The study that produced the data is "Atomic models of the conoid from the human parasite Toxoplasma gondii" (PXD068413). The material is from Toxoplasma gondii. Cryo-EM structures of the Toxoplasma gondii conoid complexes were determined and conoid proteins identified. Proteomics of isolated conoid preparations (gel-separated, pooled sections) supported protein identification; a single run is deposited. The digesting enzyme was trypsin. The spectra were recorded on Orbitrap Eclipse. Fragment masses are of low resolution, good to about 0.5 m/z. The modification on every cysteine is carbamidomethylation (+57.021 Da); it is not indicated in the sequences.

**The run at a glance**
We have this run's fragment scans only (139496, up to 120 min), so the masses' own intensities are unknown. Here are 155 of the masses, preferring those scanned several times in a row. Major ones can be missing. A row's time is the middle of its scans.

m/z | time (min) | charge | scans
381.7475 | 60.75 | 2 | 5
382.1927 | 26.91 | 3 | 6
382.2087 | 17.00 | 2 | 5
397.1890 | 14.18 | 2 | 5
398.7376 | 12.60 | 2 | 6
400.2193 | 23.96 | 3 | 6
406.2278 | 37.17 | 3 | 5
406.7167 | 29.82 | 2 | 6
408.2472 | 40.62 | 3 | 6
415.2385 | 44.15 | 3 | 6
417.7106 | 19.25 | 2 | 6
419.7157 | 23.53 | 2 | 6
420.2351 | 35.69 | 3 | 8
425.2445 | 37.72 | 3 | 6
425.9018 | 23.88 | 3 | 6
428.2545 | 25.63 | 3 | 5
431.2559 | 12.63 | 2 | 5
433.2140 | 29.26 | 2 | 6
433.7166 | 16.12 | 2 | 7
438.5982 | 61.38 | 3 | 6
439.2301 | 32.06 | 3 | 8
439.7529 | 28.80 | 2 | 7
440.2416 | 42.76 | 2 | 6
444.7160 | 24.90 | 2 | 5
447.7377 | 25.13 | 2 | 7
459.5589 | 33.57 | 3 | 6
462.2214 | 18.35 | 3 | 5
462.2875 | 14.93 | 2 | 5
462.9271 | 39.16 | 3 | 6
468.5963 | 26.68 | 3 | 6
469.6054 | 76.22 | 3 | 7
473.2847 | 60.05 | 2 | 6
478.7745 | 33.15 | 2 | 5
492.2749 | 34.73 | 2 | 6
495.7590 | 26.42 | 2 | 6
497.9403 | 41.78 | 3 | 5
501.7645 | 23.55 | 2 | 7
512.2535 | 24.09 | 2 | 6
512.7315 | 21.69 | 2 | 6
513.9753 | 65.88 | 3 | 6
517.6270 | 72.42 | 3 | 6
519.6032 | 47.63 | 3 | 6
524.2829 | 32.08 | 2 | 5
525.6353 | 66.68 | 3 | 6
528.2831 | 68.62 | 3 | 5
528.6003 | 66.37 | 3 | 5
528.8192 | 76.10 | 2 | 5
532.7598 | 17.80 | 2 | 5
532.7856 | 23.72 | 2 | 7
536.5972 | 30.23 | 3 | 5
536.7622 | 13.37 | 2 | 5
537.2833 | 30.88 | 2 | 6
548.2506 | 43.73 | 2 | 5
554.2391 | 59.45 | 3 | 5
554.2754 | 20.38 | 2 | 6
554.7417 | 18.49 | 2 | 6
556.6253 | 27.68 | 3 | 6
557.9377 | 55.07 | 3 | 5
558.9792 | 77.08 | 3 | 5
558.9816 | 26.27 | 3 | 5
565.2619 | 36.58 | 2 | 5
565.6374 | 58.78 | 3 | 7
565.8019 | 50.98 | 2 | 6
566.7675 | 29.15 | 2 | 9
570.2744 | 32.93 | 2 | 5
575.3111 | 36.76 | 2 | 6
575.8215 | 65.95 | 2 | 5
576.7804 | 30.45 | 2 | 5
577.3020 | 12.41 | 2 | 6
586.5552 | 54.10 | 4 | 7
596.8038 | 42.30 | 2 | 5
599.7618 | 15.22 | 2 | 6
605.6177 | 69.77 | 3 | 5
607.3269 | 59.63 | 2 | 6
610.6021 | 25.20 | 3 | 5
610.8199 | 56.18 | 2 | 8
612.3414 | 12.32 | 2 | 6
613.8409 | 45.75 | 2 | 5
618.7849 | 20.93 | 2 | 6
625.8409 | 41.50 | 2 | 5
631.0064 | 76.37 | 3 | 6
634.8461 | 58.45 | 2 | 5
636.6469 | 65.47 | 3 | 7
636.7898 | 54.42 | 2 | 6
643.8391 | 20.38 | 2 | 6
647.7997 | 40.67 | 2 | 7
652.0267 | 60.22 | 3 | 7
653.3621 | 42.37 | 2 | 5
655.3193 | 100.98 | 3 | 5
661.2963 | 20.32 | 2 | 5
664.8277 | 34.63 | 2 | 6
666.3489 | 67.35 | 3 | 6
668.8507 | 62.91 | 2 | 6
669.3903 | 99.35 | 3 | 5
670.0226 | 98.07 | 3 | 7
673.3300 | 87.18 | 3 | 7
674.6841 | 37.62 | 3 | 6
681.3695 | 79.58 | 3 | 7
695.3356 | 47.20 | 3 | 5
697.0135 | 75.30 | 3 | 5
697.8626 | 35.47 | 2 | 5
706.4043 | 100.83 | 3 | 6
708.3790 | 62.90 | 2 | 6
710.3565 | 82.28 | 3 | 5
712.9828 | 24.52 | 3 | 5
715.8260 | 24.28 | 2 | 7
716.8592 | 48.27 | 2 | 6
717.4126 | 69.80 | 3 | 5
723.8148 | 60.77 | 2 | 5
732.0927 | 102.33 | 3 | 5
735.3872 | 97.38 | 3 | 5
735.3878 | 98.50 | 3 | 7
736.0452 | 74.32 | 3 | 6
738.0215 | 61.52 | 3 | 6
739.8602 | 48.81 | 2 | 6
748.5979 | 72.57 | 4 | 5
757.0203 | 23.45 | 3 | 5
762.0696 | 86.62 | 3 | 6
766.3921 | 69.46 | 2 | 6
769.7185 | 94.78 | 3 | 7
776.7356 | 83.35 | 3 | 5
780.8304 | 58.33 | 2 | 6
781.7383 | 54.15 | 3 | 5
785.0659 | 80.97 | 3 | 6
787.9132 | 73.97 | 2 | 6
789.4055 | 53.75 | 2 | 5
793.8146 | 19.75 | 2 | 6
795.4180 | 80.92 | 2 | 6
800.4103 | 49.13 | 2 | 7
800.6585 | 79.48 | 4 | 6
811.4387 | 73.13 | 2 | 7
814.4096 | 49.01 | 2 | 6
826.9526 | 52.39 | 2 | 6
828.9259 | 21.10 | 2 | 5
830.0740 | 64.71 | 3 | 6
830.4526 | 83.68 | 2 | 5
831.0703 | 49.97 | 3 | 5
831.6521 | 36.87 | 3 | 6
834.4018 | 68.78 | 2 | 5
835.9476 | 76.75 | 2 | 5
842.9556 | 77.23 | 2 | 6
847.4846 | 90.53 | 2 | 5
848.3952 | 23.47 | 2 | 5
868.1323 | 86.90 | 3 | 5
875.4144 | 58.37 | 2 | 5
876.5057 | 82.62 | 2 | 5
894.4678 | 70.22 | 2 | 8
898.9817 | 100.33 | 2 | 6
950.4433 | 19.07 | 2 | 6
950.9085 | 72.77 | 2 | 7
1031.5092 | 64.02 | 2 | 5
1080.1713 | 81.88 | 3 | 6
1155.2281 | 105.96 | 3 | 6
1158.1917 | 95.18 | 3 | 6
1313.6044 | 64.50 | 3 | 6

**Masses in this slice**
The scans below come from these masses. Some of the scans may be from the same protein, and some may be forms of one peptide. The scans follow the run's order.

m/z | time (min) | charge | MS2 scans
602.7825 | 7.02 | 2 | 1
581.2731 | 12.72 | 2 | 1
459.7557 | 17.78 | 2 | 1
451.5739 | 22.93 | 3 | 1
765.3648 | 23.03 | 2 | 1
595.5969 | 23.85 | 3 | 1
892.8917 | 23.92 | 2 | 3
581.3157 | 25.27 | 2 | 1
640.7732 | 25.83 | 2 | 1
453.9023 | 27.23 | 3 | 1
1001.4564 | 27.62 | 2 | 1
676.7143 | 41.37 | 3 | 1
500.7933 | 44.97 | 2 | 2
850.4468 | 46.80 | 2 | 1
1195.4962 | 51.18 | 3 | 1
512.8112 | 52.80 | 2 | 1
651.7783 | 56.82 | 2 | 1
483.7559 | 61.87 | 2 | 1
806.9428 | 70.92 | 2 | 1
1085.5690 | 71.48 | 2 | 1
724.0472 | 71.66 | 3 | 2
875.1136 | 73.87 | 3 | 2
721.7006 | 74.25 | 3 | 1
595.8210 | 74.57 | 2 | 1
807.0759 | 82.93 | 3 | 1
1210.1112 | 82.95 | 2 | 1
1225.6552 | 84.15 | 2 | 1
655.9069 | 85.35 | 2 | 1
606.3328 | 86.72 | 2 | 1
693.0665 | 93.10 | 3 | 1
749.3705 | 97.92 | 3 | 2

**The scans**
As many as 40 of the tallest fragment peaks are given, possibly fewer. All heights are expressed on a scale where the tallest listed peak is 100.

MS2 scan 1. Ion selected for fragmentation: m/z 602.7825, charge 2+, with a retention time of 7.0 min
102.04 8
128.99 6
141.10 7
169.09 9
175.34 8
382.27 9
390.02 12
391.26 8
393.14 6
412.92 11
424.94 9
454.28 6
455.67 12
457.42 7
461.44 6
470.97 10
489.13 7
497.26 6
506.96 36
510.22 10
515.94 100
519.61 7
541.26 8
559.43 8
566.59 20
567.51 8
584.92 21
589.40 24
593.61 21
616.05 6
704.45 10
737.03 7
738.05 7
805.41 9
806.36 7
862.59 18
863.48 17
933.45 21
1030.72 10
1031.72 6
Peak identities: 461.44 -> y5 | 589.40 -> y7 | 704.45 -> y8 | 805.41 -> y9 | 862.59 -> y10 | 933.45 -> y11 | 515.94 -> y12(2+) | 559.43 -> y13(2+) | 506.96 -> y12-H2O(2+) | 382.27 -> b5-H2O | 175.34 -> y1 or b2 | 1030.72 -> y12 or b13
Leading candidate: SSPAGTDGAAGSAR
Conf.: very high, 99%
Competing matches: none
Source protein: PLU-1 family protein (TGME49_253750, S8F7G4)

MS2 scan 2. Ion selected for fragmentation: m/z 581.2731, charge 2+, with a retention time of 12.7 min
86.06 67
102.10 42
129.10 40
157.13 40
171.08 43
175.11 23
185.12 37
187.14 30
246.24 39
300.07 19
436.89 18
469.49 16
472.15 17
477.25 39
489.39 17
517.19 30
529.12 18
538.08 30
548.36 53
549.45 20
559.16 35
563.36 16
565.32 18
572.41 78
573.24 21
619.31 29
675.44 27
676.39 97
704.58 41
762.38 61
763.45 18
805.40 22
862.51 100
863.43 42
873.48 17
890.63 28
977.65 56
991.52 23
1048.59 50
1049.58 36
Peak identities: 477.25 -> y5 | 548.36 -> y6 | 619.31 -> y7 | 676.39 -> y8 | 805.40 -> y9 | 862.51 -> y10 | 991.52 -> y11 | 1048.59 -> y12 | 171.08 -> b2 | 300.07 -> b3 | 129.10 -> y1-H2O | 572.41 -> parent-H2O(2+) | 549.45 -> y6 isotope | 863.43 -> y10 isotope | 1049.58 -> y12 isotope
Leading candidate: LGEGEGAAGEGSK
Conf.: very high, 99%
Competing matches: none
Source protein: Phospholipase, patatin family protein (TGME49_212130, S8EWW8)

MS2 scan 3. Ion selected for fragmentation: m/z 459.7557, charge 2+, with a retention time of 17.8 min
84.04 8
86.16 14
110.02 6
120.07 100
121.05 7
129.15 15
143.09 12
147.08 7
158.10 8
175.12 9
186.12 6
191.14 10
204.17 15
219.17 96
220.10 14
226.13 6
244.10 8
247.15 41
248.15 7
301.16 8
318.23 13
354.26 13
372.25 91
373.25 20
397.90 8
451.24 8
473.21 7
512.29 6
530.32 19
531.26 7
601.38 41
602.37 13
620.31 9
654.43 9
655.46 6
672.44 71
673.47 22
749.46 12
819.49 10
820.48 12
Peak identities: 147.08 -> y1 | 204.17 -> y2 | 372.25 -> y4 | 473.21 -> y5 | 530.32 -> y6 | 601.38 -> y7 | 672.44 -> y8 | 819.49 -> y9 | 247.15 -> b2 | 318.23 -> b3 | 129.15 -> y1-H2O | 186.12 -> y2-H2O | 354.26 -> y4-H2O | 512.29 -> y6-H2O | 654.43 -> y8-H2O | 219.17 -> a2 | 120.07 -> F immonium | 373.25 -> y4 isotope | 531.26 -> y6 isotope | 602.37 -> y7 isotope | 673.47 -> y8 isotope
Leading candidate: VFAAGTPAGK
Conf.: very high, 99%
Competing matches: none
Source protein: Phospholipase, patatin family protein (TGME49_212130, S8EWW8)

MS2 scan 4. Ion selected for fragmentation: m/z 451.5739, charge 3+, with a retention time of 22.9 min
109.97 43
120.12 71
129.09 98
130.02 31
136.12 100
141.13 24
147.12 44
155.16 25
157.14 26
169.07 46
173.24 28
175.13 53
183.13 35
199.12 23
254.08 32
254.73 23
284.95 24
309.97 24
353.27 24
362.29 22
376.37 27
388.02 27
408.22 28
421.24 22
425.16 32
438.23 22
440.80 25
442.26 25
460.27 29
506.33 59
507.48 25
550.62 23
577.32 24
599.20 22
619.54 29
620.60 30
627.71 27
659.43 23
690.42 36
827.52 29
Peak identities: 175.13 -> y1 | 506.33 -> y4 | 619.54 -> y5 | 690.42 -> y6 | 827.52 -> y7 | 550.62 -> y10(2+) | 599.20 -> y11(2+) | 627.71 -> y12(2+) | 157.14 -> b2 | 254.73 -> b6-H2O(2+) | 129.09 -> a2 | 254.08 -> b3 or y4(2+) | 109.97 -> H immonium | 136.12 -> Y immonium | 507.48 -> y4 isotope
Leading candidate: VGPGSQHALPYAR
Conf.: very high, 99%
Competing matches: none
Source protein: PLU-1 family protein (TGME49_253750, S8F7G4)

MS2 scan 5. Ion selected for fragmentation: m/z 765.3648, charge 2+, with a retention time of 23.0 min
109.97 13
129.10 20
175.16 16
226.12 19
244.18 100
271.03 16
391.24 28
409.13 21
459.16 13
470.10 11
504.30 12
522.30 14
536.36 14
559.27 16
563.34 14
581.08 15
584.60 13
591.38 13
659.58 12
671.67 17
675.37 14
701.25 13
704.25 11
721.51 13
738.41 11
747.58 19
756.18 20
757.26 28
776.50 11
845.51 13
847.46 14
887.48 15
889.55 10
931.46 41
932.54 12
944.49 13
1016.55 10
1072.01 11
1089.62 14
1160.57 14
Peak identities: 175.16 -> y1 | 563.34 -> y5 | 931.46 -> y9 | 1089.62 -> y11 | 1160.57 -> y12 | 581.08 -> y12(2+) | 459.16 -> y4-NH3 | 129.10 -> a2 | 932.54 -> y9 isotope
Leading candidate: VGAAAAGTPGVDSDADR
Conf.: high, 90%
Competing matches: none
Source protein: PLU-1 family protein (TGME49_253750, S8F7G4)

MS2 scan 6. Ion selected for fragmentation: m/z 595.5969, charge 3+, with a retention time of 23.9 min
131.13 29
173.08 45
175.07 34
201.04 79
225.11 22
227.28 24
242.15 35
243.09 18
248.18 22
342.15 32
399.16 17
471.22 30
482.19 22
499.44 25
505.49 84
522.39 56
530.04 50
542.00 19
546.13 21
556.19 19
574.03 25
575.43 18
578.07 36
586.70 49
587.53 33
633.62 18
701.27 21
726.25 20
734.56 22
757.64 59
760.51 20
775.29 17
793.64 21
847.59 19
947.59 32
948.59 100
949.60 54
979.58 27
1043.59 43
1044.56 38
Peak identities: 175.07 -> y1 | 399.16 -> y3 | 546.13 -> y4 | 760.51 -> y6 | 1043.59 -> y9 | 522.39 -> y9(2+) | 586.70 -> y10(2+) | 757.64 -> y13(2+) | 505.49 -> y13(3+) | 201.04 -> b2 | 173.08 -> a2
Leading candidate: AEAPEDEPGETLM(ox)SHR
Conf.: very high, 99%
Competing matches: none
Source protein: Phospholipase, patatin family protein (TGME49_212130, S8EWW8)

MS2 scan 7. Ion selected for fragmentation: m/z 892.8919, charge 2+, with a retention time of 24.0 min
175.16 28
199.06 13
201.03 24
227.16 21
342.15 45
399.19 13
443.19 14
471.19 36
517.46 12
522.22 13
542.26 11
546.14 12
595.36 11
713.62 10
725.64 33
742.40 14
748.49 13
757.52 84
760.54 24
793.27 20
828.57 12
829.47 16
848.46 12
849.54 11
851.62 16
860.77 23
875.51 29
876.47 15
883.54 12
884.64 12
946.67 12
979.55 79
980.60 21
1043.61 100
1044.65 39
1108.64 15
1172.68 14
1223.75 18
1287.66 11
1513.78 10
The same neutral mass as scan 6, at another charge and at about the same time. The peaks in common include scan 6's b2, y1, y3, y4, y6, y9, y9(2+) and y13(2+).
Peak identities: 175.16 -> y1 | 399.19 -> y3 | 546.14 -> y4 | 760.54 -> y6 | 946.67 -> y8 | 1043.61 -> y9 | 522.22 -> y9(2+) | 1172.68 -> y10 | 1287.66 -> y11 | 1513.78 -> y13 | 757.52 -> y13(2+) | 793.27 -> y14(2+) | 201.03 -> b2 | 742.40 -> b7 | 748.49 -> y13-H2O(2+) | 848.46 -> y15-H2O(2+) | 595.36 -> b6-H2O | 1108.64 -> b11-H2O | 1044.65 -> y9 isotope
Leading candidate: AEAPEDEPGETLM(ox)SHR
Conf.: very high, 99%
Competing matches: none
Source protein: Phospholipase, patatin family protein (TGME49_212130, S8EWW8)

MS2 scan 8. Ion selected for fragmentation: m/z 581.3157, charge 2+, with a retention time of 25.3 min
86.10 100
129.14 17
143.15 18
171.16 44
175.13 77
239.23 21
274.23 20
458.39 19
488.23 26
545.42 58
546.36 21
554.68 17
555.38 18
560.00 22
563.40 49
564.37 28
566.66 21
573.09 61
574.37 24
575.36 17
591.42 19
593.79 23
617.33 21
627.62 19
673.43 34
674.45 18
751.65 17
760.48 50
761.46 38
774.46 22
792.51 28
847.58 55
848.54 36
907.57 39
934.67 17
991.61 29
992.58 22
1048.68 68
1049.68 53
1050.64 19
Peak identities: 175.13 -> y1 | 458.39 -> y4 | 545.42 -> y5 | 673.43 -> y6 | 760.48 -> y7 | 847.58 -> y8 | 934.67 -> y9 | 991.61 -> y10 | 1048.68 -> y11 | 171.16 -> b2 | 617.33 -> b7 | 143.15 -> a2 | 546.36 -> y5 isotope | 674.45 -> y6 isotope | 848.54 -> y8 isotope | 992.58 -> y10 isotope | 1049.68 -> y11 isotope
Leading candidate: LGGSSSQSGLLR
Conf.: very high, 99%
Competing matches: none
Source protein: Phospholipase, patatin family protein (TGME49_212130, S8EWW8)

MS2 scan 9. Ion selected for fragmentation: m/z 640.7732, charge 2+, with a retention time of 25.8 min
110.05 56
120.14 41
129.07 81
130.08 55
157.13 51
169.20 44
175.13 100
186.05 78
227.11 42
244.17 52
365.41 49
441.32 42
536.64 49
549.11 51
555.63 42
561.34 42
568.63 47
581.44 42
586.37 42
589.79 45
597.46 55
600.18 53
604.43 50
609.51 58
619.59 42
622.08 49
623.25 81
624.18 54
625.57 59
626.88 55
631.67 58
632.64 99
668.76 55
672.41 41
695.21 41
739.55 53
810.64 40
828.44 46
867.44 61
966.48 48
Peak identities: 175.13 -> y1 | 695.21 -> y5 | 867.44 -> y7 | 966.48 -> y8 | 186.05 -> b2 | 586.37 -> b6 | 157.13 -> y1-H2O | 631.67 -> parent-H2O(2+) | 120.14 -> F immonium
Leading candidate: GQEVGDDEFER
Conf.: very high, 99%
Competing matches: none
Source protein: PLU-1 family protein (TGME49_253750, S8F7G4)

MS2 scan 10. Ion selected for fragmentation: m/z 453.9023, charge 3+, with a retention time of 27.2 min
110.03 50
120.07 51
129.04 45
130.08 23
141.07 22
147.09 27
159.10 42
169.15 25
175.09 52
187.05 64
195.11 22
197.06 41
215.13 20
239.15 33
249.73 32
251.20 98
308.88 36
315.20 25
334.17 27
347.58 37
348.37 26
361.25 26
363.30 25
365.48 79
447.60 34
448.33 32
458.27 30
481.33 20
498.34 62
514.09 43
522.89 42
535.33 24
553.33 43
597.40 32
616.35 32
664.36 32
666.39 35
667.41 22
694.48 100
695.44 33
Peak identities: 175.09 -> y1 | 361.25 -> y2 | 498.34 -> y3 | 597.40 -> y4 | 694.48 -> y5 | 239.15 -> b2 | 553.33 -> b6 | 666.39 -> b7 | 481.33 -> y3-NH3 | 535.33 -> b6-H2O | 448.33 -> parent-H2O(3+) | 110.03 -> H immonium | 159.10 -> W immonium | 695.44 -> y5 isotope
Leading candidate: THGEAGIPVHWR
Conf.: very high, 99%
Competing matches: none
Source protein: Phospholipase, patatin family protein (TGME49_212130, S8EWW8)

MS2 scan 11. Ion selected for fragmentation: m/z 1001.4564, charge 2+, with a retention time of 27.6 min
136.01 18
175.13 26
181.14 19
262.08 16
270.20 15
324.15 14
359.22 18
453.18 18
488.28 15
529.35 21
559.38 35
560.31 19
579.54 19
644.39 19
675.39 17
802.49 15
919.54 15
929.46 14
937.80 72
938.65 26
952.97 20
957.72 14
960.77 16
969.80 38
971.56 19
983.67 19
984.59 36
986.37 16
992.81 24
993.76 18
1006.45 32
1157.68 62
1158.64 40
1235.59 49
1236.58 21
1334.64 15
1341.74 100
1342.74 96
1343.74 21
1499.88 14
Peak identities: 175.13 -> y1 | 359.22 -> y3 | 488.28 -> y4 | 559.38 -> y5 | 802.49 -> y8 | 1157.68 -> y12 | 579.54 -> y12(2+) | 1341.74 -> y14 | 1499.88 -> y16 | 560.31 -> b6 | 270.20 -> b3-H2O | 644.39 -> b7-NH3 | 992.81 -> parent-H2O(2+) | 1158.64 -> y12 isotope | 1342.74 -> y14 isotope
Leading candidate: GTEQSGTPSPGNSGADAEIAR
Conf.: high, 90%
Competing matches: none
Source protein: PLU-1 family protein (TGME49_253750, S8F7G4)

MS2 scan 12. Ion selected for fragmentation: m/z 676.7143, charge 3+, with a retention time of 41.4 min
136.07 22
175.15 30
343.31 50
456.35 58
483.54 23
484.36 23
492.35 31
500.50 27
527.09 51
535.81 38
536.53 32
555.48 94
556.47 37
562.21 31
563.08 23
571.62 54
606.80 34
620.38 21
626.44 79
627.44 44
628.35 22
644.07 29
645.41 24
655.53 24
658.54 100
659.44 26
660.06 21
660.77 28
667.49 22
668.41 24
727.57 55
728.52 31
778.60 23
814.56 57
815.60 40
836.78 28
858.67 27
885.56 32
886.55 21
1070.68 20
Peak identities: 175.15 -> y1 | 836.78 -> y16(2+) | 644.07 -> y18(3+) | 343.31 -> b7(2+) | 885.56 -> b9 | 667.49 -> b7-H2O | 668.41 -> b7-NH3
Leading candidate: VKEAVASAEAWAKQTVALR
Conf.: high, 90%
Competing matches: none
Source protein: PLU-1 family protein (TGME49_253750, S8F7G4)

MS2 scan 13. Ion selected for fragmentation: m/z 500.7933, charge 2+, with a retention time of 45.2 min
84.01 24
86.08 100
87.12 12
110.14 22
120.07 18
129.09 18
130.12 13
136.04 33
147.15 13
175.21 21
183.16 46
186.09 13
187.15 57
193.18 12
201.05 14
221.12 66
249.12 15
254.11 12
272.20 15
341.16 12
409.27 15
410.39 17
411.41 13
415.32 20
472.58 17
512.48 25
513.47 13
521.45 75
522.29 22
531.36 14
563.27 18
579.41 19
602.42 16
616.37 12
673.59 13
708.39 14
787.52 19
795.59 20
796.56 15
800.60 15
Peak identities: 175.21 -> y1 | 616.37 -> y5 | 800.60 -> y7 | 201.05 -> b2 | 272.20 -> b3 | 183.16 -> b2-H2O | 254.11 -> b3-H2O
Leading candidate: LSALQEALR
Conf.: very high, 98%
Competing matches: none
Source protein: Phospholipase, patatin family protein (TGME49_212130, S8EWW8)

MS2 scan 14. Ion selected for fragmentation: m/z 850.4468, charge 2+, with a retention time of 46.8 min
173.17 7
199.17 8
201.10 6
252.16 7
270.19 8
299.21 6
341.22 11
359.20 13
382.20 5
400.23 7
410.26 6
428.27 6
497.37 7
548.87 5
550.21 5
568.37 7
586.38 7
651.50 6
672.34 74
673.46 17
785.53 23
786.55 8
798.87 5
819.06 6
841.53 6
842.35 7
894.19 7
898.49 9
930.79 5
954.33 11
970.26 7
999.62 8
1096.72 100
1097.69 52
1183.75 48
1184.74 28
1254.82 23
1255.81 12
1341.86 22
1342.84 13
Peak identities: 672.34 -> y6 | 785.53 -> y7 | 898.49 -> y8 | 999.62 -> y9 | 1096.72 -> y10 | 548.87 -> y10(2+) | 1183.75 -> y11 | 1254.82 -> y12 | 1341.86 -> y13 | 201.10 -> b2 | 270.19 -> b3-H2O | 428.27 -> b5-H2O | 586.38 -> b7-H2O | 173.17 -> a2 | 341.22 -> b4-H2O or y3-H2O | 359.20 -> b4 or y3 | 841.53 -> parent-H2O(2+) | 673.46 -> y6 isotope | 786.55 -> y7 isotope | 1097.69 -> y10 isotope | 1184.74 -> y11 isotope | 1255.81 -> y12 isotope | 1342.84 -> y13 isotope
Leading candidate: VTSASASPTLLPSESPR
Conf.: very high, 99%
Competing matches: none
Source protein: Phospholipase, patatin family protein (TGME49_212130, S8EWW8)

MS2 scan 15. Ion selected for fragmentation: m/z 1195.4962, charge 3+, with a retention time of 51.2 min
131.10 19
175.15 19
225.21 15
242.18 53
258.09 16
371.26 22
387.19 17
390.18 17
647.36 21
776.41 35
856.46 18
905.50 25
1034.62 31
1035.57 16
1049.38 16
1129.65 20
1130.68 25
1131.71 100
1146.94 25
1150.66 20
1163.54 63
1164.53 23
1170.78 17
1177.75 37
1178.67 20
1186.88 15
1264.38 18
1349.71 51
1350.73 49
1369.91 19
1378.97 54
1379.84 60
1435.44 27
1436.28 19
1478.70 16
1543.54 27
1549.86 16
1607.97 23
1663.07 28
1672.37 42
Peak identities: 175.15 -> y1 | 390.18 -> y4 | 647.36 -> y6 | 776.41 -> y7 | 905.50 -> y8 | 1034.62 -> y9 | 1163.54 -> y10 | 1349.71 -> y12 | 1478.70 -> y13 | 1549.86 -> y14 | 1264.38 -> y22(2+) | 1378.97 -> y25(2+) | 1435.44 -> y26(2+) | 242.18 -> b2 | 371.26 -> b3 | 1146.94 -> b21(2+) | 225.21 -> b2-NH3 | 1035.57 -> y9 isotope | 1164.53 -> y10 isotope | 1350.73 -> y12 isotope
Leading candidate: IQEESQLGGDRFEGDEDEAEGEEEEEEQSGAR isolated at M+1
Conf.: high, 90%
Competing matches: IQEESQ(deam)LGGDRFEGDEDEAEGEEEEEEQSGAR, very low, 5%
Source protein: PLU-1 family protein (TGME49_253750, S8F7G4)

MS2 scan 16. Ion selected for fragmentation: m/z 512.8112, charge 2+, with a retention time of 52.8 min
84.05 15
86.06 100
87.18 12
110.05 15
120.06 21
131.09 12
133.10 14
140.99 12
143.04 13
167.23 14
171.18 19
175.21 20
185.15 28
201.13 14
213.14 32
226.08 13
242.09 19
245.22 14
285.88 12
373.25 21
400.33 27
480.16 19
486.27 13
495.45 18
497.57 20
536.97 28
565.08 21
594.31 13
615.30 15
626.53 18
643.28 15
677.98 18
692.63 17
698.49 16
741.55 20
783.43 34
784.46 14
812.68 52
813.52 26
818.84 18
Peak identities: 175.21 -> y1 | 400.33 -> y3 | 626.53 -> y5 | 741.55 -> y6 | 812.68 -> y7 | 213.14 -> b2 | 813.52 -> y7 isotope
Leading candidate: LVADILPQR
Conf.: very high, 98%
Competing matches: none
Source protein: PLU-1 family protein (TGME49_253750, S8F7G4)

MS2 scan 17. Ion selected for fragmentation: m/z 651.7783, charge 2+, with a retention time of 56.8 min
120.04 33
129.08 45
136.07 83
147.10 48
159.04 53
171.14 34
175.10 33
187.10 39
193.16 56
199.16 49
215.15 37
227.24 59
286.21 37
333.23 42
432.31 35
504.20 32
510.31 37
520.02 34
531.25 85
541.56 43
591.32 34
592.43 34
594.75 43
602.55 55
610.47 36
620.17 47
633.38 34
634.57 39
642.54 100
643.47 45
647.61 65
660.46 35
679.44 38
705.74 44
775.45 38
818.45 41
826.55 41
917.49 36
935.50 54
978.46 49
Peak identities: 147.10 -> y1 | 333.23 -> y2 | 432.31 -> y3 | 660.46 -> y5 | 775.45 -> y6 | 935.50 -> y7 | 193.16 -> a2 | 642.54 -> parent-H2O(2+) | 136.07 -> Y immonium | 159.04 -> W immonium
Leading candidate: GYM(ox)CDIDVWK
Conf.: very high, 99%
Competing matches: none
Source protein: Phospholipase, patatin family protein (TGME49_212130, S8EWW8)

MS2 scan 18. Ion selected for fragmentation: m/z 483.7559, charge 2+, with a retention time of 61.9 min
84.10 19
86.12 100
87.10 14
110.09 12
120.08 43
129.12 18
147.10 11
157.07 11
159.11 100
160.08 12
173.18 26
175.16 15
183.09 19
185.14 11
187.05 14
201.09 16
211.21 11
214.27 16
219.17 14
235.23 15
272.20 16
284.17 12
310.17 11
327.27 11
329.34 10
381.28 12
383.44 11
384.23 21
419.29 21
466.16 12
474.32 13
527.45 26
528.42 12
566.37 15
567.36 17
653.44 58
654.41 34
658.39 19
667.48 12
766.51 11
Peak identities: 175.16 -> y1 | 272.20 -> y2 | 419.29 -> y3 | 566.37 -> y4 | 653.44 -> y5 | 327.27 -> y5(2+) | 766.51 -> y6 | 201.09 -> b2 | 157.07 -> y1-H2O | 183.09 -> b2-H2O | 173.18 -> a2 | 86.12 -> L/I immonium | 120.08 -> F immonium
Leading candidate: EAISFFPR
Conf.: very high, 99%
Competing matches: none
Source protein: PLU-1 family protein (TGME49_253750, S8F7G4)

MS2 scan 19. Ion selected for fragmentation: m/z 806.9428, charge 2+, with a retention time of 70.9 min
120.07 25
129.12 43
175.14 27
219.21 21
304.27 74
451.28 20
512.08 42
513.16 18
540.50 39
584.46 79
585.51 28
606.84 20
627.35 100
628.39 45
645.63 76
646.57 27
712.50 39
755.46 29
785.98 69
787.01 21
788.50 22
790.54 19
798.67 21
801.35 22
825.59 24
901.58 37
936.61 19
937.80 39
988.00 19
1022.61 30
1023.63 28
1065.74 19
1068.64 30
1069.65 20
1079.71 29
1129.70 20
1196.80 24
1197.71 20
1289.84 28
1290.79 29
Peak identities: 175.14 -> y1 | 584.46 -> y5 | 712.50 -> y6 | 825.59 -> y7 | 1068.64 -> y9 | 1196.80 -> y10 | 304.27 -> b3 | 788.50 -> b7 | 901.58 -> b8 | 936.61 -> y8-NH3 | 219.21 -> a2 | 585.51 -> y5 isotope | 1069.65 -> y9 isotope | 1197.71 -> y10 isotope
Leading candidate: FVGLQDQLQPLAQR
Conf.: very high, 99%
Competing matches: none
Source protein: PLU-1 family protein (TGME49_253750, S8F7G4)

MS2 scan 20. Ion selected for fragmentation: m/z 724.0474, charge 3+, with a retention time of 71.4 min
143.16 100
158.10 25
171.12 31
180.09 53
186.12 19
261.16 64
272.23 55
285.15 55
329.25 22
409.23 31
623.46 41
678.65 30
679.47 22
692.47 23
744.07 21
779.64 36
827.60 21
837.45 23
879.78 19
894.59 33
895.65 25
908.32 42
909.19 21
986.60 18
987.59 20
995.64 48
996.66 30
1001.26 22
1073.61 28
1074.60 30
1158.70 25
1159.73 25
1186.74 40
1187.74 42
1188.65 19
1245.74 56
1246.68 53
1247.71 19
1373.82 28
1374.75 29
Peak identities: 272.23 -> y2 | 409.23 -> y3 | 623.46 -> y5 | 837.45 -> y7 | 894.59 -> y8 | 995.64 -> y9 | 1158.70 -> y10 | 1245.74 -> y11 | 1373.82 -> y12 | 744.07 -> y13(2+) | 779.64 -> y14(2+) | 879.78 -> y16(2+) | 908.32 -> y17(2+) | 171.12 -> b2 | 285.15 -> b3 | 158.10 -> y1-NH3 | 678.65 -> y12-H2O(2+) | 143.16 -> a2 | 895.65 -> y8 isotope | 996.66 -> y9 isotope | 1246.68 -> y11 isotope | 1374.75 -> y12 isotope
Leading candidate: GINAGSLALQSYTGDVTLHPR
Conf.: very high, 99%
Competing matches: none
Source protein: Phospholipase, patatin family protein (TGME49_212130, S8EWW8)

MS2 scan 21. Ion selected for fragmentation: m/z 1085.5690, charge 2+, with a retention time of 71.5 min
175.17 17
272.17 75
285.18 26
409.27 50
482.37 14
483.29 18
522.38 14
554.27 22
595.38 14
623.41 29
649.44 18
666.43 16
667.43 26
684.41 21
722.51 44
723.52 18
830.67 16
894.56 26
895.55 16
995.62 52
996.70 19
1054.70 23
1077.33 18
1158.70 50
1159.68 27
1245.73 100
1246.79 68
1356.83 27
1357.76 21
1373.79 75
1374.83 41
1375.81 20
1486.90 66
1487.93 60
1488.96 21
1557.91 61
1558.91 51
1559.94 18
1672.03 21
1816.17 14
The same neutral mass as scan 20, at another charge and at about the same time. Recurring here: that scan's y2, y3, y5, y8, y9, y10, y11 and y12.
Peak identities: 175.17 -> y1 | 272.17 -> y2 | 409.27 -> y3 | 522.38 -> y4 | 623.41 -> y5 | 722.51 -> y6 | 894.56 -> y8 | 995.62 -> y9 | 1158.70 -> y10 | 1245.73 -> y11 | 1373.79 -> y12 | 1486.90 -> y13 | 1557.91 -> y14 | 285.18 -> b3 | 684.41 -> b8 | 482.37 -> b6-H2O | 483.29 -> b6-NH3 | 595.38 -> b7-H2O | 666.43 -> b8-H2O | 667.43 -> b8-NH3 | 723.52 -> y6 isotope | 895.55 -> y8 isotope | 996.70 -> y9 isotope | 1159.68 -> y10 isotope | 1246.79 -> y11 isotope | 1374.83 -> y12 isotope | 1487.93 -> y13 isotope | 1558.91 -> y14 isotope
Leading candidate: GINAGSLALQSYTGDVTLHPR
Conf.: very high, 99%
Competing matches: none
Source protein: Phospholipase, patatin family protein (TGME49_212130, S8EWW8)

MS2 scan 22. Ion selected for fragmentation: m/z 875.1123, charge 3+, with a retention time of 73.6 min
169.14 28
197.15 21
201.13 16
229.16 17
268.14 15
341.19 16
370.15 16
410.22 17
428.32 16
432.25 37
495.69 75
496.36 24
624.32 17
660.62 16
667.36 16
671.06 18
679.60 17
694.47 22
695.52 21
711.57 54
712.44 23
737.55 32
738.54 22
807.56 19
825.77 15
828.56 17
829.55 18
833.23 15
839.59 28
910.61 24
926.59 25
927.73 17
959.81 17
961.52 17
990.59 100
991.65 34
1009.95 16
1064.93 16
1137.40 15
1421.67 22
Peak identities: 432.25 -> y4 | 990.59 -> y10 | 495.69 -> y10(2+) | 910.61 -> y19(2+) | 1009.95 -> y21(2+) | 1421.67 -> b14 | 711.57 -> b14(2+) | 991.65 -> y10 isotope
Leading candidate: DSQFQTPALHAAGPLVPGSM(ox)GLPTSK
Conf.: low, 60%
Competing matches: none
Source protein: PLU-1 family protein (TGME49_253750, S8F7G4), if the peptide is right

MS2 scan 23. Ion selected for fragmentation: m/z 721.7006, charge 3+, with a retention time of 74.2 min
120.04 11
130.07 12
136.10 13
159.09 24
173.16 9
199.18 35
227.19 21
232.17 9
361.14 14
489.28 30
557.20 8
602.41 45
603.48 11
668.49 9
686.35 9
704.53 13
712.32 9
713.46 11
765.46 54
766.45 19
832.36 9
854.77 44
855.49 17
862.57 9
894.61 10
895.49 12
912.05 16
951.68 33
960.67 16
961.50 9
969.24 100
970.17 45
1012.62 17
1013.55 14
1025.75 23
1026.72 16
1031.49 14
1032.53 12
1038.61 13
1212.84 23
Peak identities: 232.17 -> y2 | 361.14 -> y3 | 489.28 -> y4 | 602.41 -> y5 | 765.46 -> y6 | 951.68 -> y7 | 1038.61 -> y8 | 854.77 -> y14(2+) | 912.05 -> y15(2+) | 969.24 -> y16(2+) | 1025.75 -> y17(2+) | 227.19 -> b2 | 713.46 -> b6 | 1012.62 -> b9 | 1212.84 -> b11 | 668.49 -> y11-H2O(2+) | 199.18 -> a2 | 136.10 -> Y immonium | 159.09 -> W immonium | 603.48 -> y5 isotope | 766.45 -> y6 isotope
Leading candidate: LLNDTRPSDISWYLQEGR
Conf.: very high, 99%
Competing matches: none
Source protein: Phospholipase, patatin family protein (TGME49_212130, S8EWW8)

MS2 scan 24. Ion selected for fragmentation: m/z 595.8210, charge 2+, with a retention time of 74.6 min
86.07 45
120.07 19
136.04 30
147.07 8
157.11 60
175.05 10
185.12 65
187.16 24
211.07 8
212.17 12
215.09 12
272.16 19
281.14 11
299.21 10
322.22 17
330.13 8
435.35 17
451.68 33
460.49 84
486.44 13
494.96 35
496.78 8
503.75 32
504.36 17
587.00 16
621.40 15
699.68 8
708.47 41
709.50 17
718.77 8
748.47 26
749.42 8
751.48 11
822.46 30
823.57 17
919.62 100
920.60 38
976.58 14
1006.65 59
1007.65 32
Peak identities: 175.05 -> y1 | 322.22 -> y2 | 435.35 -> y3 | 621.40 -> y4 | 708.47 -> y5 | 822.46 -> y6 | 919.62 -> y7 | 460.49 -> y7(2+) | 1006.65 -> y8 | 503.75 -> y8(2+) | 185.12 -> b2 | 272.16 -> b3 | 157.11 -> a2 or y1-H2O | 587.00 -> parent-H2O(2+) | 86.07 -> L/I immonium | 120.07 -> F immonium | 709.50 -> y5 isotope | 823.57 -> y6 isotope | 920.60 -> y7 isotope | 1007.65 -> y8 isotope
Leading candidate: ALSPNSWLFR
Conf.: very high, 99%
Competing matches: none
Source protein: Phospholipase, patatin family protein (TGME49_212130, S8EWW8)

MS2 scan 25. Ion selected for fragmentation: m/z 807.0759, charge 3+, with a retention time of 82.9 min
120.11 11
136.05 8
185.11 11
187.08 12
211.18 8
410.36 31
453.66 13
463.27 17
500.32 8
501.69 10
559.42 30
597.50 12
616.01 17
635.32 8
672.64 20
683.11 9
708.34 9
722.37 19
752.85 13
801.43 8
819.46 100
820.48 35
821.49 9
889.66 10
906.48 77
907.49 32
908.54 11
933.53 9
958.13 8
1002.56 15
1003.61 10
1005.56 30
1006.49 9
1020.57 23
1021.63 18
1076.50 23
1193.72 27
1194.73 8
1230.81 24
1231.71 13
Peak identities: 463.27 -> y5 | 635.32 -> y7 | 722.37 -> y8 | 819.46 -> y9 | 410.36 -> y9(2+) | 906.48 -> y10 | 1005.56 -> y11 | 1076.50 -> y12 | 500.32 -> b5 | 1020.57 -> b10 | 559.42 -> b11(2+) | 1230.81 -> b12 | 616.01 -> b12(2+) | 672.64 -> b13(2+) | 708.34 -> b14(2+) | 1002.56 -> b10-H2O | 120.11 -> F immonium | 820.48 -> y9 isotope | 907.49 -> y10 isotope | 1003.61 -> b10-H2O isotope | 1006.49 -> y11 isotope | 1021.63 -> b10 isotope | 1231.71 -> b12 isotope
Leading candidate: LTVGETQGSFPLLAVSPSGDSGGSR
Conf.: high, 90%
Competing matches: none
Source protein: Phospholipase, patatin family protein (TGME49_212130, S8EWW8)

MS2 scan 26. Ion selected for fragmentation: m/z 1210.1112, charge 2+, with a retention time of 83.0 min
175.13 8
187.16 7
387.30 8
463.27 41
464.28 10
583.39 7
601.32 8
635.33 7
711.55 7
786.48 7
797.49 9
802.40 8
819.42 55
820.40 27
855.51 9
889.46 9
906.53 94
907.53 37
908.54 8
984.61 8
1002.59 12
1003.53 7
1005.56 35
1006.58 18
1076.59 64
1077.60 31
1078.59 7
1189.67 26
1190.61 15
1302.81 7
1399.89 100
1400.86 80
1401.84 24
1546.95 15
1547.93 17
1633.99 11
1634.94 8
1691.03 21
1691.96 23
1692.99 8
The same neutral mass as scan 25, in a different charge state and at about the same time. Recurring here: scan 25's y5, y7, y9, y10, y11 and y12.
Peak identities: 175.13 -> y1 | 463.27 -> y5 | 635.33 -> y7 | 819.42 -> y9 | 906.53 -> y10 | 1005.56 -> y11 | 1076.59 -> y12 | 1189.67 -> y13 | 1302.81 -> y14 | 1399.89 -> y15 | 1546.95 -> y16 | 1633.99 -> y17 | 1691.03 -> y18 | 601.32 -> b6 | 786.48 -> b8 | 802.40 -> y9-NH3 | 889.46 -> y10-NH3 | 583.39 -> b6-H2O | 711.55 -> b7-H2O | 855.51 -> b9-H2O | 1002.59 -> b10-H2O | 187.16 -> a2 | 464.28 -> y5 isotope | 820.40 -> y9 isotope | 907.53 -> y10 isotope | 1006.58 -> y11 isotope | 1077.60 -> y12 isotope | 1190.61 -> y13 isotope | 1400.86 -> y15 isotope | 1547.93 -> y16 isotope | 1634.94 -> y17 isotope | 1691.96 -> y18 isotope
Leading candidate: LTVGETQGSFPLLAVSPSGDSGGSR
Conf.: very high, 99%
Competing matches: none
Source protein: Phospholipase, patatin family protein (TGME49_212130, S8EWW8)

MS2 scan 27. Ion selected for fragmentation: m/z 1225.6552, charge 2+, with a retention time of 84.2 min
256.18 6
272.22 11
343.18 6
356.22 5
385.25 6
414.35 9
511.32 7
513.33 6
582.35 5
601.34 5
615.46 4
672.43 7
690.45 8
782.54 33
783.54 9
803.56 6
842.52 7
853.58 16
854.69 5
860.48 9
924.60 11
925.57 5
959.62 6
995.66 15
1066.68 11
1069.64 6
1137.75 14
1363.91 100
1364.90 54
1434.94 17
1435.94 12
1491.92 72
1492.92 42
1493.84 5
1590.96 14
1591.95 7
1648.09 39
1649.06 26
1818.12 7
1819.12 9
Peak identities: 272.22 -> y2 | 343.18 -> y3 | 414.35 -> y4 | 513.33 -> y5 | 782.54 -> y8 | 853.58 -> y9 | 924.60 -> y10 | 995.66 -> y11 | 1066.68 -> y12 | 1137.75 -> y13 | 1363.91 -> y15 | 1434.94 -> y16 | 1491.92 -> y17 | 1590.96 -> y18 | 1648.09 -> y19 | 1818.12 -> y21 | 256.18 -> b3 | 385.25 -> b4 | 690.45 -> b7 | 803.56 -> b8 | 860.48 -> b9 | 959.62 -> b10 | 615.46 -> b6-H2O | 672.43 -> b7-H2O | 842.52 -> b9-H2O | 1069.64 -> b12-H2O | 783.54 -> y8 isotope | 854.69 -> y9 isotope | 925.57 -> y10 isotope | 1364.90 -> y15 isotope | 1435.94 -> y16 isotope | 1492.92 -> y17 isotope | 1591.95 -> y18 isotope | 1649.06 -> y19 isotope | 1819.12 -> y21 isotope
Leading candidate: AALEFTGLGVGAPEAAAAAPTAVAAPR
Conf.: very high, 99%
Competing matches: none
Source protein: Phospholipase, patatin family protein (TGME49_212130, S8EWW8)

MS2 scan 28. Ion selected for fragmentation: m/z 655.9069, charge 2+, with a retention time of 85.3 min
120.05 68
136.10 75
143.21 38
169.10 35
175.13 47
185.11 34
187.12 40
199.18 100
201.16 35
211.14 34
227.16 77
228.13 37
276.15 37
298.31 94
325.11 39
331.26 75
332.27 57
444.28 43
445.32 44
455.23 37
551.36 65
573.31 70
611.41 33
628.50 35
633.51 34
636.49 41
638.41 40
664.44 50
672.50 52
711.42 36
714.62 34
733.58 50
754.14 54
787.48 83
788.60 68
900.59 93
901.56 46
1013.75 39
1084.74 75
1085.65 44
Peak identities: 175.13 -> y1 | 573.31 -> y5 | 672.50 -> y6 | 787.48 -> y7 | 900.59 -> y8 | 1013.75 -> y9 | 1084.74 -> y10 | 227.16 -> b2 | 298.31 -> b3 | 199.18 -> a2 | 901.56 -> y8 isotope | 1085.65 -> y10 isotope
Leading candidate: LIALLDVSPTLR
Conf.: very high, 99%
Competing matches: none
Source protein: Phospholipase, patatin family protein (TGME49_212130, S8EWW8)

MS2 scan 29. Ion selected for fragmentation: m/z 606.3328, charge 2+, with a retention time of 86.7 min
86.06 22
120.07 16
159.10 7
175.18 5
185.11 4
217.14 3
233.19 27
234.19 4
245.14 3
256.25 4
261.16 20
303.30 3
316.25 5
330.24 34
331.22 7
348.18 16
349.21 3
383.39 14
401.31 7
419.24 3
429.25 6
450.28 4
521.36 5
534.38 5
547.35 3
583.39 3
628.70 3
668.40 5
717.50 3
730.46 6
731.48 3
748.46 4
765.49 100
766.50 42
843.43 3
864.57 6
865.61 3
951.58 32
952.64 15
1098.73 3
Peak identities: 175.18 -> y1 | 303.30 -> y3 | 450.28 -> y4 | 521.36 -> y5 | 668.40 -> y6 | 765.49 -> y7 | 383.39 -> y7(2+) | 864.57 -> y8 | 951.58 -> y9 | 1098.73 -> y10 | 261.16 -> b2 | 348.18 -> b3 | 748.46 -> y7-NH3 | 330.24 -> b3-H2O | 429.25 -> b4-H2O | 233.19 -> a2 | 419.24 -> a4 | 120.07 -> F immonium | 766.50 -> y7 isotope | 865.61 -> y8 isotope | 952.64 -> y9 isotope
Leading candidate: LFSVPFAFAGR
Conf.: very high, 99%
Competing matches: none
Source protein: Phospholipase, patatin family protein (TGME49_212130, S8EWW8)

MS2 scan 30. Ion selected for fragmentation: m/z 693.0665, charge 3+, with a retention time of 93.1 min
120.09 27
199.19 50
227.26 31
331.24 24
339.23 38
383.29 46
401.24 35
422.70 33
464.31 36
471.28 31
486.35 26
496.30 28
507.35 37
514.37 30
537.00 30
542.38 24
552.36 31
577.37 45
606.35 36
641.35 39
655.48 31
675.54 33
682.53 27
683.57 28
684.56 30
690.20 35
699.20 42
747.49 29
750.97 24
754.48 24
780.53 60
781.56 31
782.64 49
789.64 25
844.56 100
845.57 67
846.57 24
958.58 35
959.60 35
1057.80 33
Peak identities: 464.31 -> y4 | 577.37 -> y5 | 747.49 -> y7 | 844.56 -> y8 | 958.58 -> y9 | 1057.80 -> y10 | 782.64 -> y15(2+) | 227.26 -> b2 | 401.24 -> b4 | 514.37 -> b5 | 682.53 -> b7 | 750.97 -> b15(2+) | 383.29 -> b4-H2O | 496.30 -> b5-H2O | 199.19 -> a2 | 486.35 -> a5 | 845.57 -> y8 isotope
Leading candidate: LLSSLPAPLQVNPGLLAAM(ox)R
Conf.: very high, 99%
Competing matches: none
Source protein: PLU-1 family protein (TGME49_253750, S8F7G4)

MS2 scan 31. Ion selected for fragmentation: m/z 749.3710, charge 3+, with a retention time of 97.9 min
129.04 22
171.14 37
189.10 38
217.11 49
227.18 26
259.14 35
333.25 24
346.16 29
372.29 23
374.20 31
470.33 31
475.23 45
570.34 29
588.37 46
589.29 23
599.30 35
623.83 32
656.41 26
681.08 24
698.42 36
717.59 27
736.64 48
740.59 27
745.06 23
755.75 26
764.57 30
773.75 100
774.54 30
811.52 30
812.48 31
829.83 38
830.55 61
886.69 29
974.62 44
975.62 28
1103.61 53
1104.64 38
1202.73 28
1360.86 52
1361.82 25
Peak identities: 333.25 -> y2 | 470.33 -> y3 | 599.30 -> y4 | 698.42 -> y5 | 811.52 -> y6 | 974.62 -> y7 | 1103.61 -> y8 | 1202.73 -> y9 | 1360.86 -> y11 | 681.08 -> y11(2+) | 745.06 -> y12(2+) | 773.75 -> y13(2+) | 829.83 -> y14(2+) | 886.69 -> y15(2+) | 217.11 -> b2 | 346.16 -> b3 | 475.23 -> b4 | 588.37 -> b5 | 764.57 -> y13-H2O(2+) | 570.34 -> b5-H2O | 189.10 -> a2 | 589.29 -> b5 isotope | 975.62 -> y7 isotope | 1104.64 -> y8 isotope | 1361.82 -> y11 isotope
Leading candidate: TDEELLGQGTVEYLVEHWK
Conf.: very high, 99%
Competing matches: none
Source protein: Phospholipase, patatin family protein (TGME49_212130, S8EWW8)

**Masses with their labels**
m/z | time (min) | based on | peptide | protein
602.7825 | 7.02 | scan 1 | SSPAGTDGAAGSAR | PLU-1 family protein (S8F7G4)
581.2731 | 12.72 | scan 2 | LGEGEGAAGEGSK | Phospholipase, patatin family protein (S8EWW8)
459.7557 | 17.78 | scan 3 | VFAAGTPAGK | Phospholipase, patatin family protein (S8EWW8)
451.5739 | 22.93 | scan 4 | VGPGSQHALPYAR | PLU-1 family protein (S8F7G4)
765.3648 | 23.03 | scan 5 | VGAAAAGTPGVDSDADR | PLU-1 family protein (S8F7G4)
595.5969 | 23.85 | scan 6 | AEAPEDEPGETLM(ox)SHR | Phospholipase, patatin family protein (S8EWW8)
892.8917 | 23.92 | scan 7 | AEAPEDEPGETLM(ox)SHR | Phospholipase, patatin family protein (S8EWW8)
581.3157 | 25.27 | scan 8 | LGGSSSQSGLLR | Phospholipase, patatin family protein (S8EWW8)
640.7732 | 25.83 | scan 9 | GQEVGDDEFER | PLU-1 family protein (S8F7G4)
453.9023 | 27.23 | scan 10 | THGEAGIPVHWR | Phospholipase, patatin family protein (S8EWW8)
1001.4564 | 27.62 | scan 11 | GTEQSGTPSPGNSGADAEIAR | PLU-1 family protein (S8F7G4)
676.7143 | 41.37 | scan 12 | VKEAVASAEAWAKQTVALR | PLU-1 family protein (S8F7G4)
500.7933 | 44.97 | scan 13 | LSALQEALR | Phospholipase, patatin family protein (S8EWW8)
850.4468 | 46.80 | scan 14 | VTSASASPTLLPSESPR | Phospholipase, patatin family protein (S8EWW8)
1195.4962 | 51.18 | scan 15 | IQEESQLGGDRFEGDEDEAEGEEEEEEQSGAR isolated at M+1 | PLU-1 family protein (S8F7G4)
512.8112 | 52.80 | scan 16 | LVADILPQR | PLU-1 family protein (S8F7G4)
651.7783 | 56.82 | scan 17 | GYM(ox)CDIDVWK | Phospholipase, patatin family protein (S8EWW8)
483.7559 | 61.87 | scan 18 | EAISFFPR | PLU-1 family protein (S8F7G4)
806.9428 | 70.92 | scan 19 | FVGLQDQLQPLAQR | PLU-1 family protein (S8F7G4)
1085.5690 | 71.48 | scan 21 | GINAGSLALQSYTGDVTLHPR | Phospholipase, patatin family protein (S8EWW8)
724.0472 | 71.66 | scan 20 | GINAGSLALQSYTGDVTLHPR | Phospholipase, patatin family protein (S8EWW8)
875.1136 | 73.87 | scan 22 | DSQFQTPALHAAGPLVPGSM(ox)GLPTSK (uncertain) | PLU-1 family protein (S8F7G4), if the peptide is right
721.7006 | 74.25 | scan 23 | LLNDTRPSDISWYLQEGR | Phospholipase, patatin family protein (S8EWW8)
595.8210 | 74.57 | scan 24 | ALSPNSWLFR | Phospholipase, patatin family protein (S8EWW8)
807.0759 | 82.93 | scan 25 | LTVGETQGSFPLLAVSPSGDSGGSR | Phospholipase, patatin family protein (S8EWW8)
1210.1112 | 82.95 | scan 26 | LTVGETQGSFPLLAVSPSGDSGGSR | Phospholipase, patatin family protein (S8EWW8)
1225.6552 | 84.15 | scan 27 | AALEFTGLGVGAPEAAAAAPTAVAAPR | Phospholipase, patatin family protein (S8EWW8)
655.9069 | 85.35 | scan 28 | LIALLDVSPTLR | Phospholipase, patatin family protein (S8EWW8)
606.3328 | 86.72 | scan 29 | LFSVPFAFAGR | Phospholipase, patatin family protein (S8EWW8)
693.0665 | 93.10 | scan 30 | LLSSLPAPLQVNPGLLAAM(ox)R | PLU-1 family protein (S8F7G4)
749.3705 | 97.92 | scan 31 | TDEELLGQGTVEYLVEHWK | Phospholipase, patatin family protein (S8EWW8)

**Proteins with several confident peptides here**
- Scans 1, 4, 5, 9, 11, 12, 15, 16, 18, 19 and 30: 11 peptides of PLU-1 family protein (TGME49_253750, S8F7G4). These scans cover residues 949-962, 1034-1047, 2163-2181, 2805-2836, 3498-3517, 3859-3871, 5435-5442, 5849-5859, 6745-6753, 7383-7403 and 7760-7776 of its 8088 residues. Scan 22 may belong here too.
- Scans 2, 3, 6, 7, 8, 10, 13, 14, 17, 20, 21, 23, 24, 25, 26, 27, 28, 29 and 31: 16 peptides of Phospholipase, patatin family protein (TGME49_212130, S8EWW8). These scans cover residues 41-69, 106-130, 260-269, 289-315, 346-356, 437-449, 475-490, 548-556, 675-703, 711-720, 849-860, 889-921 and 930-947 of its 994 residues.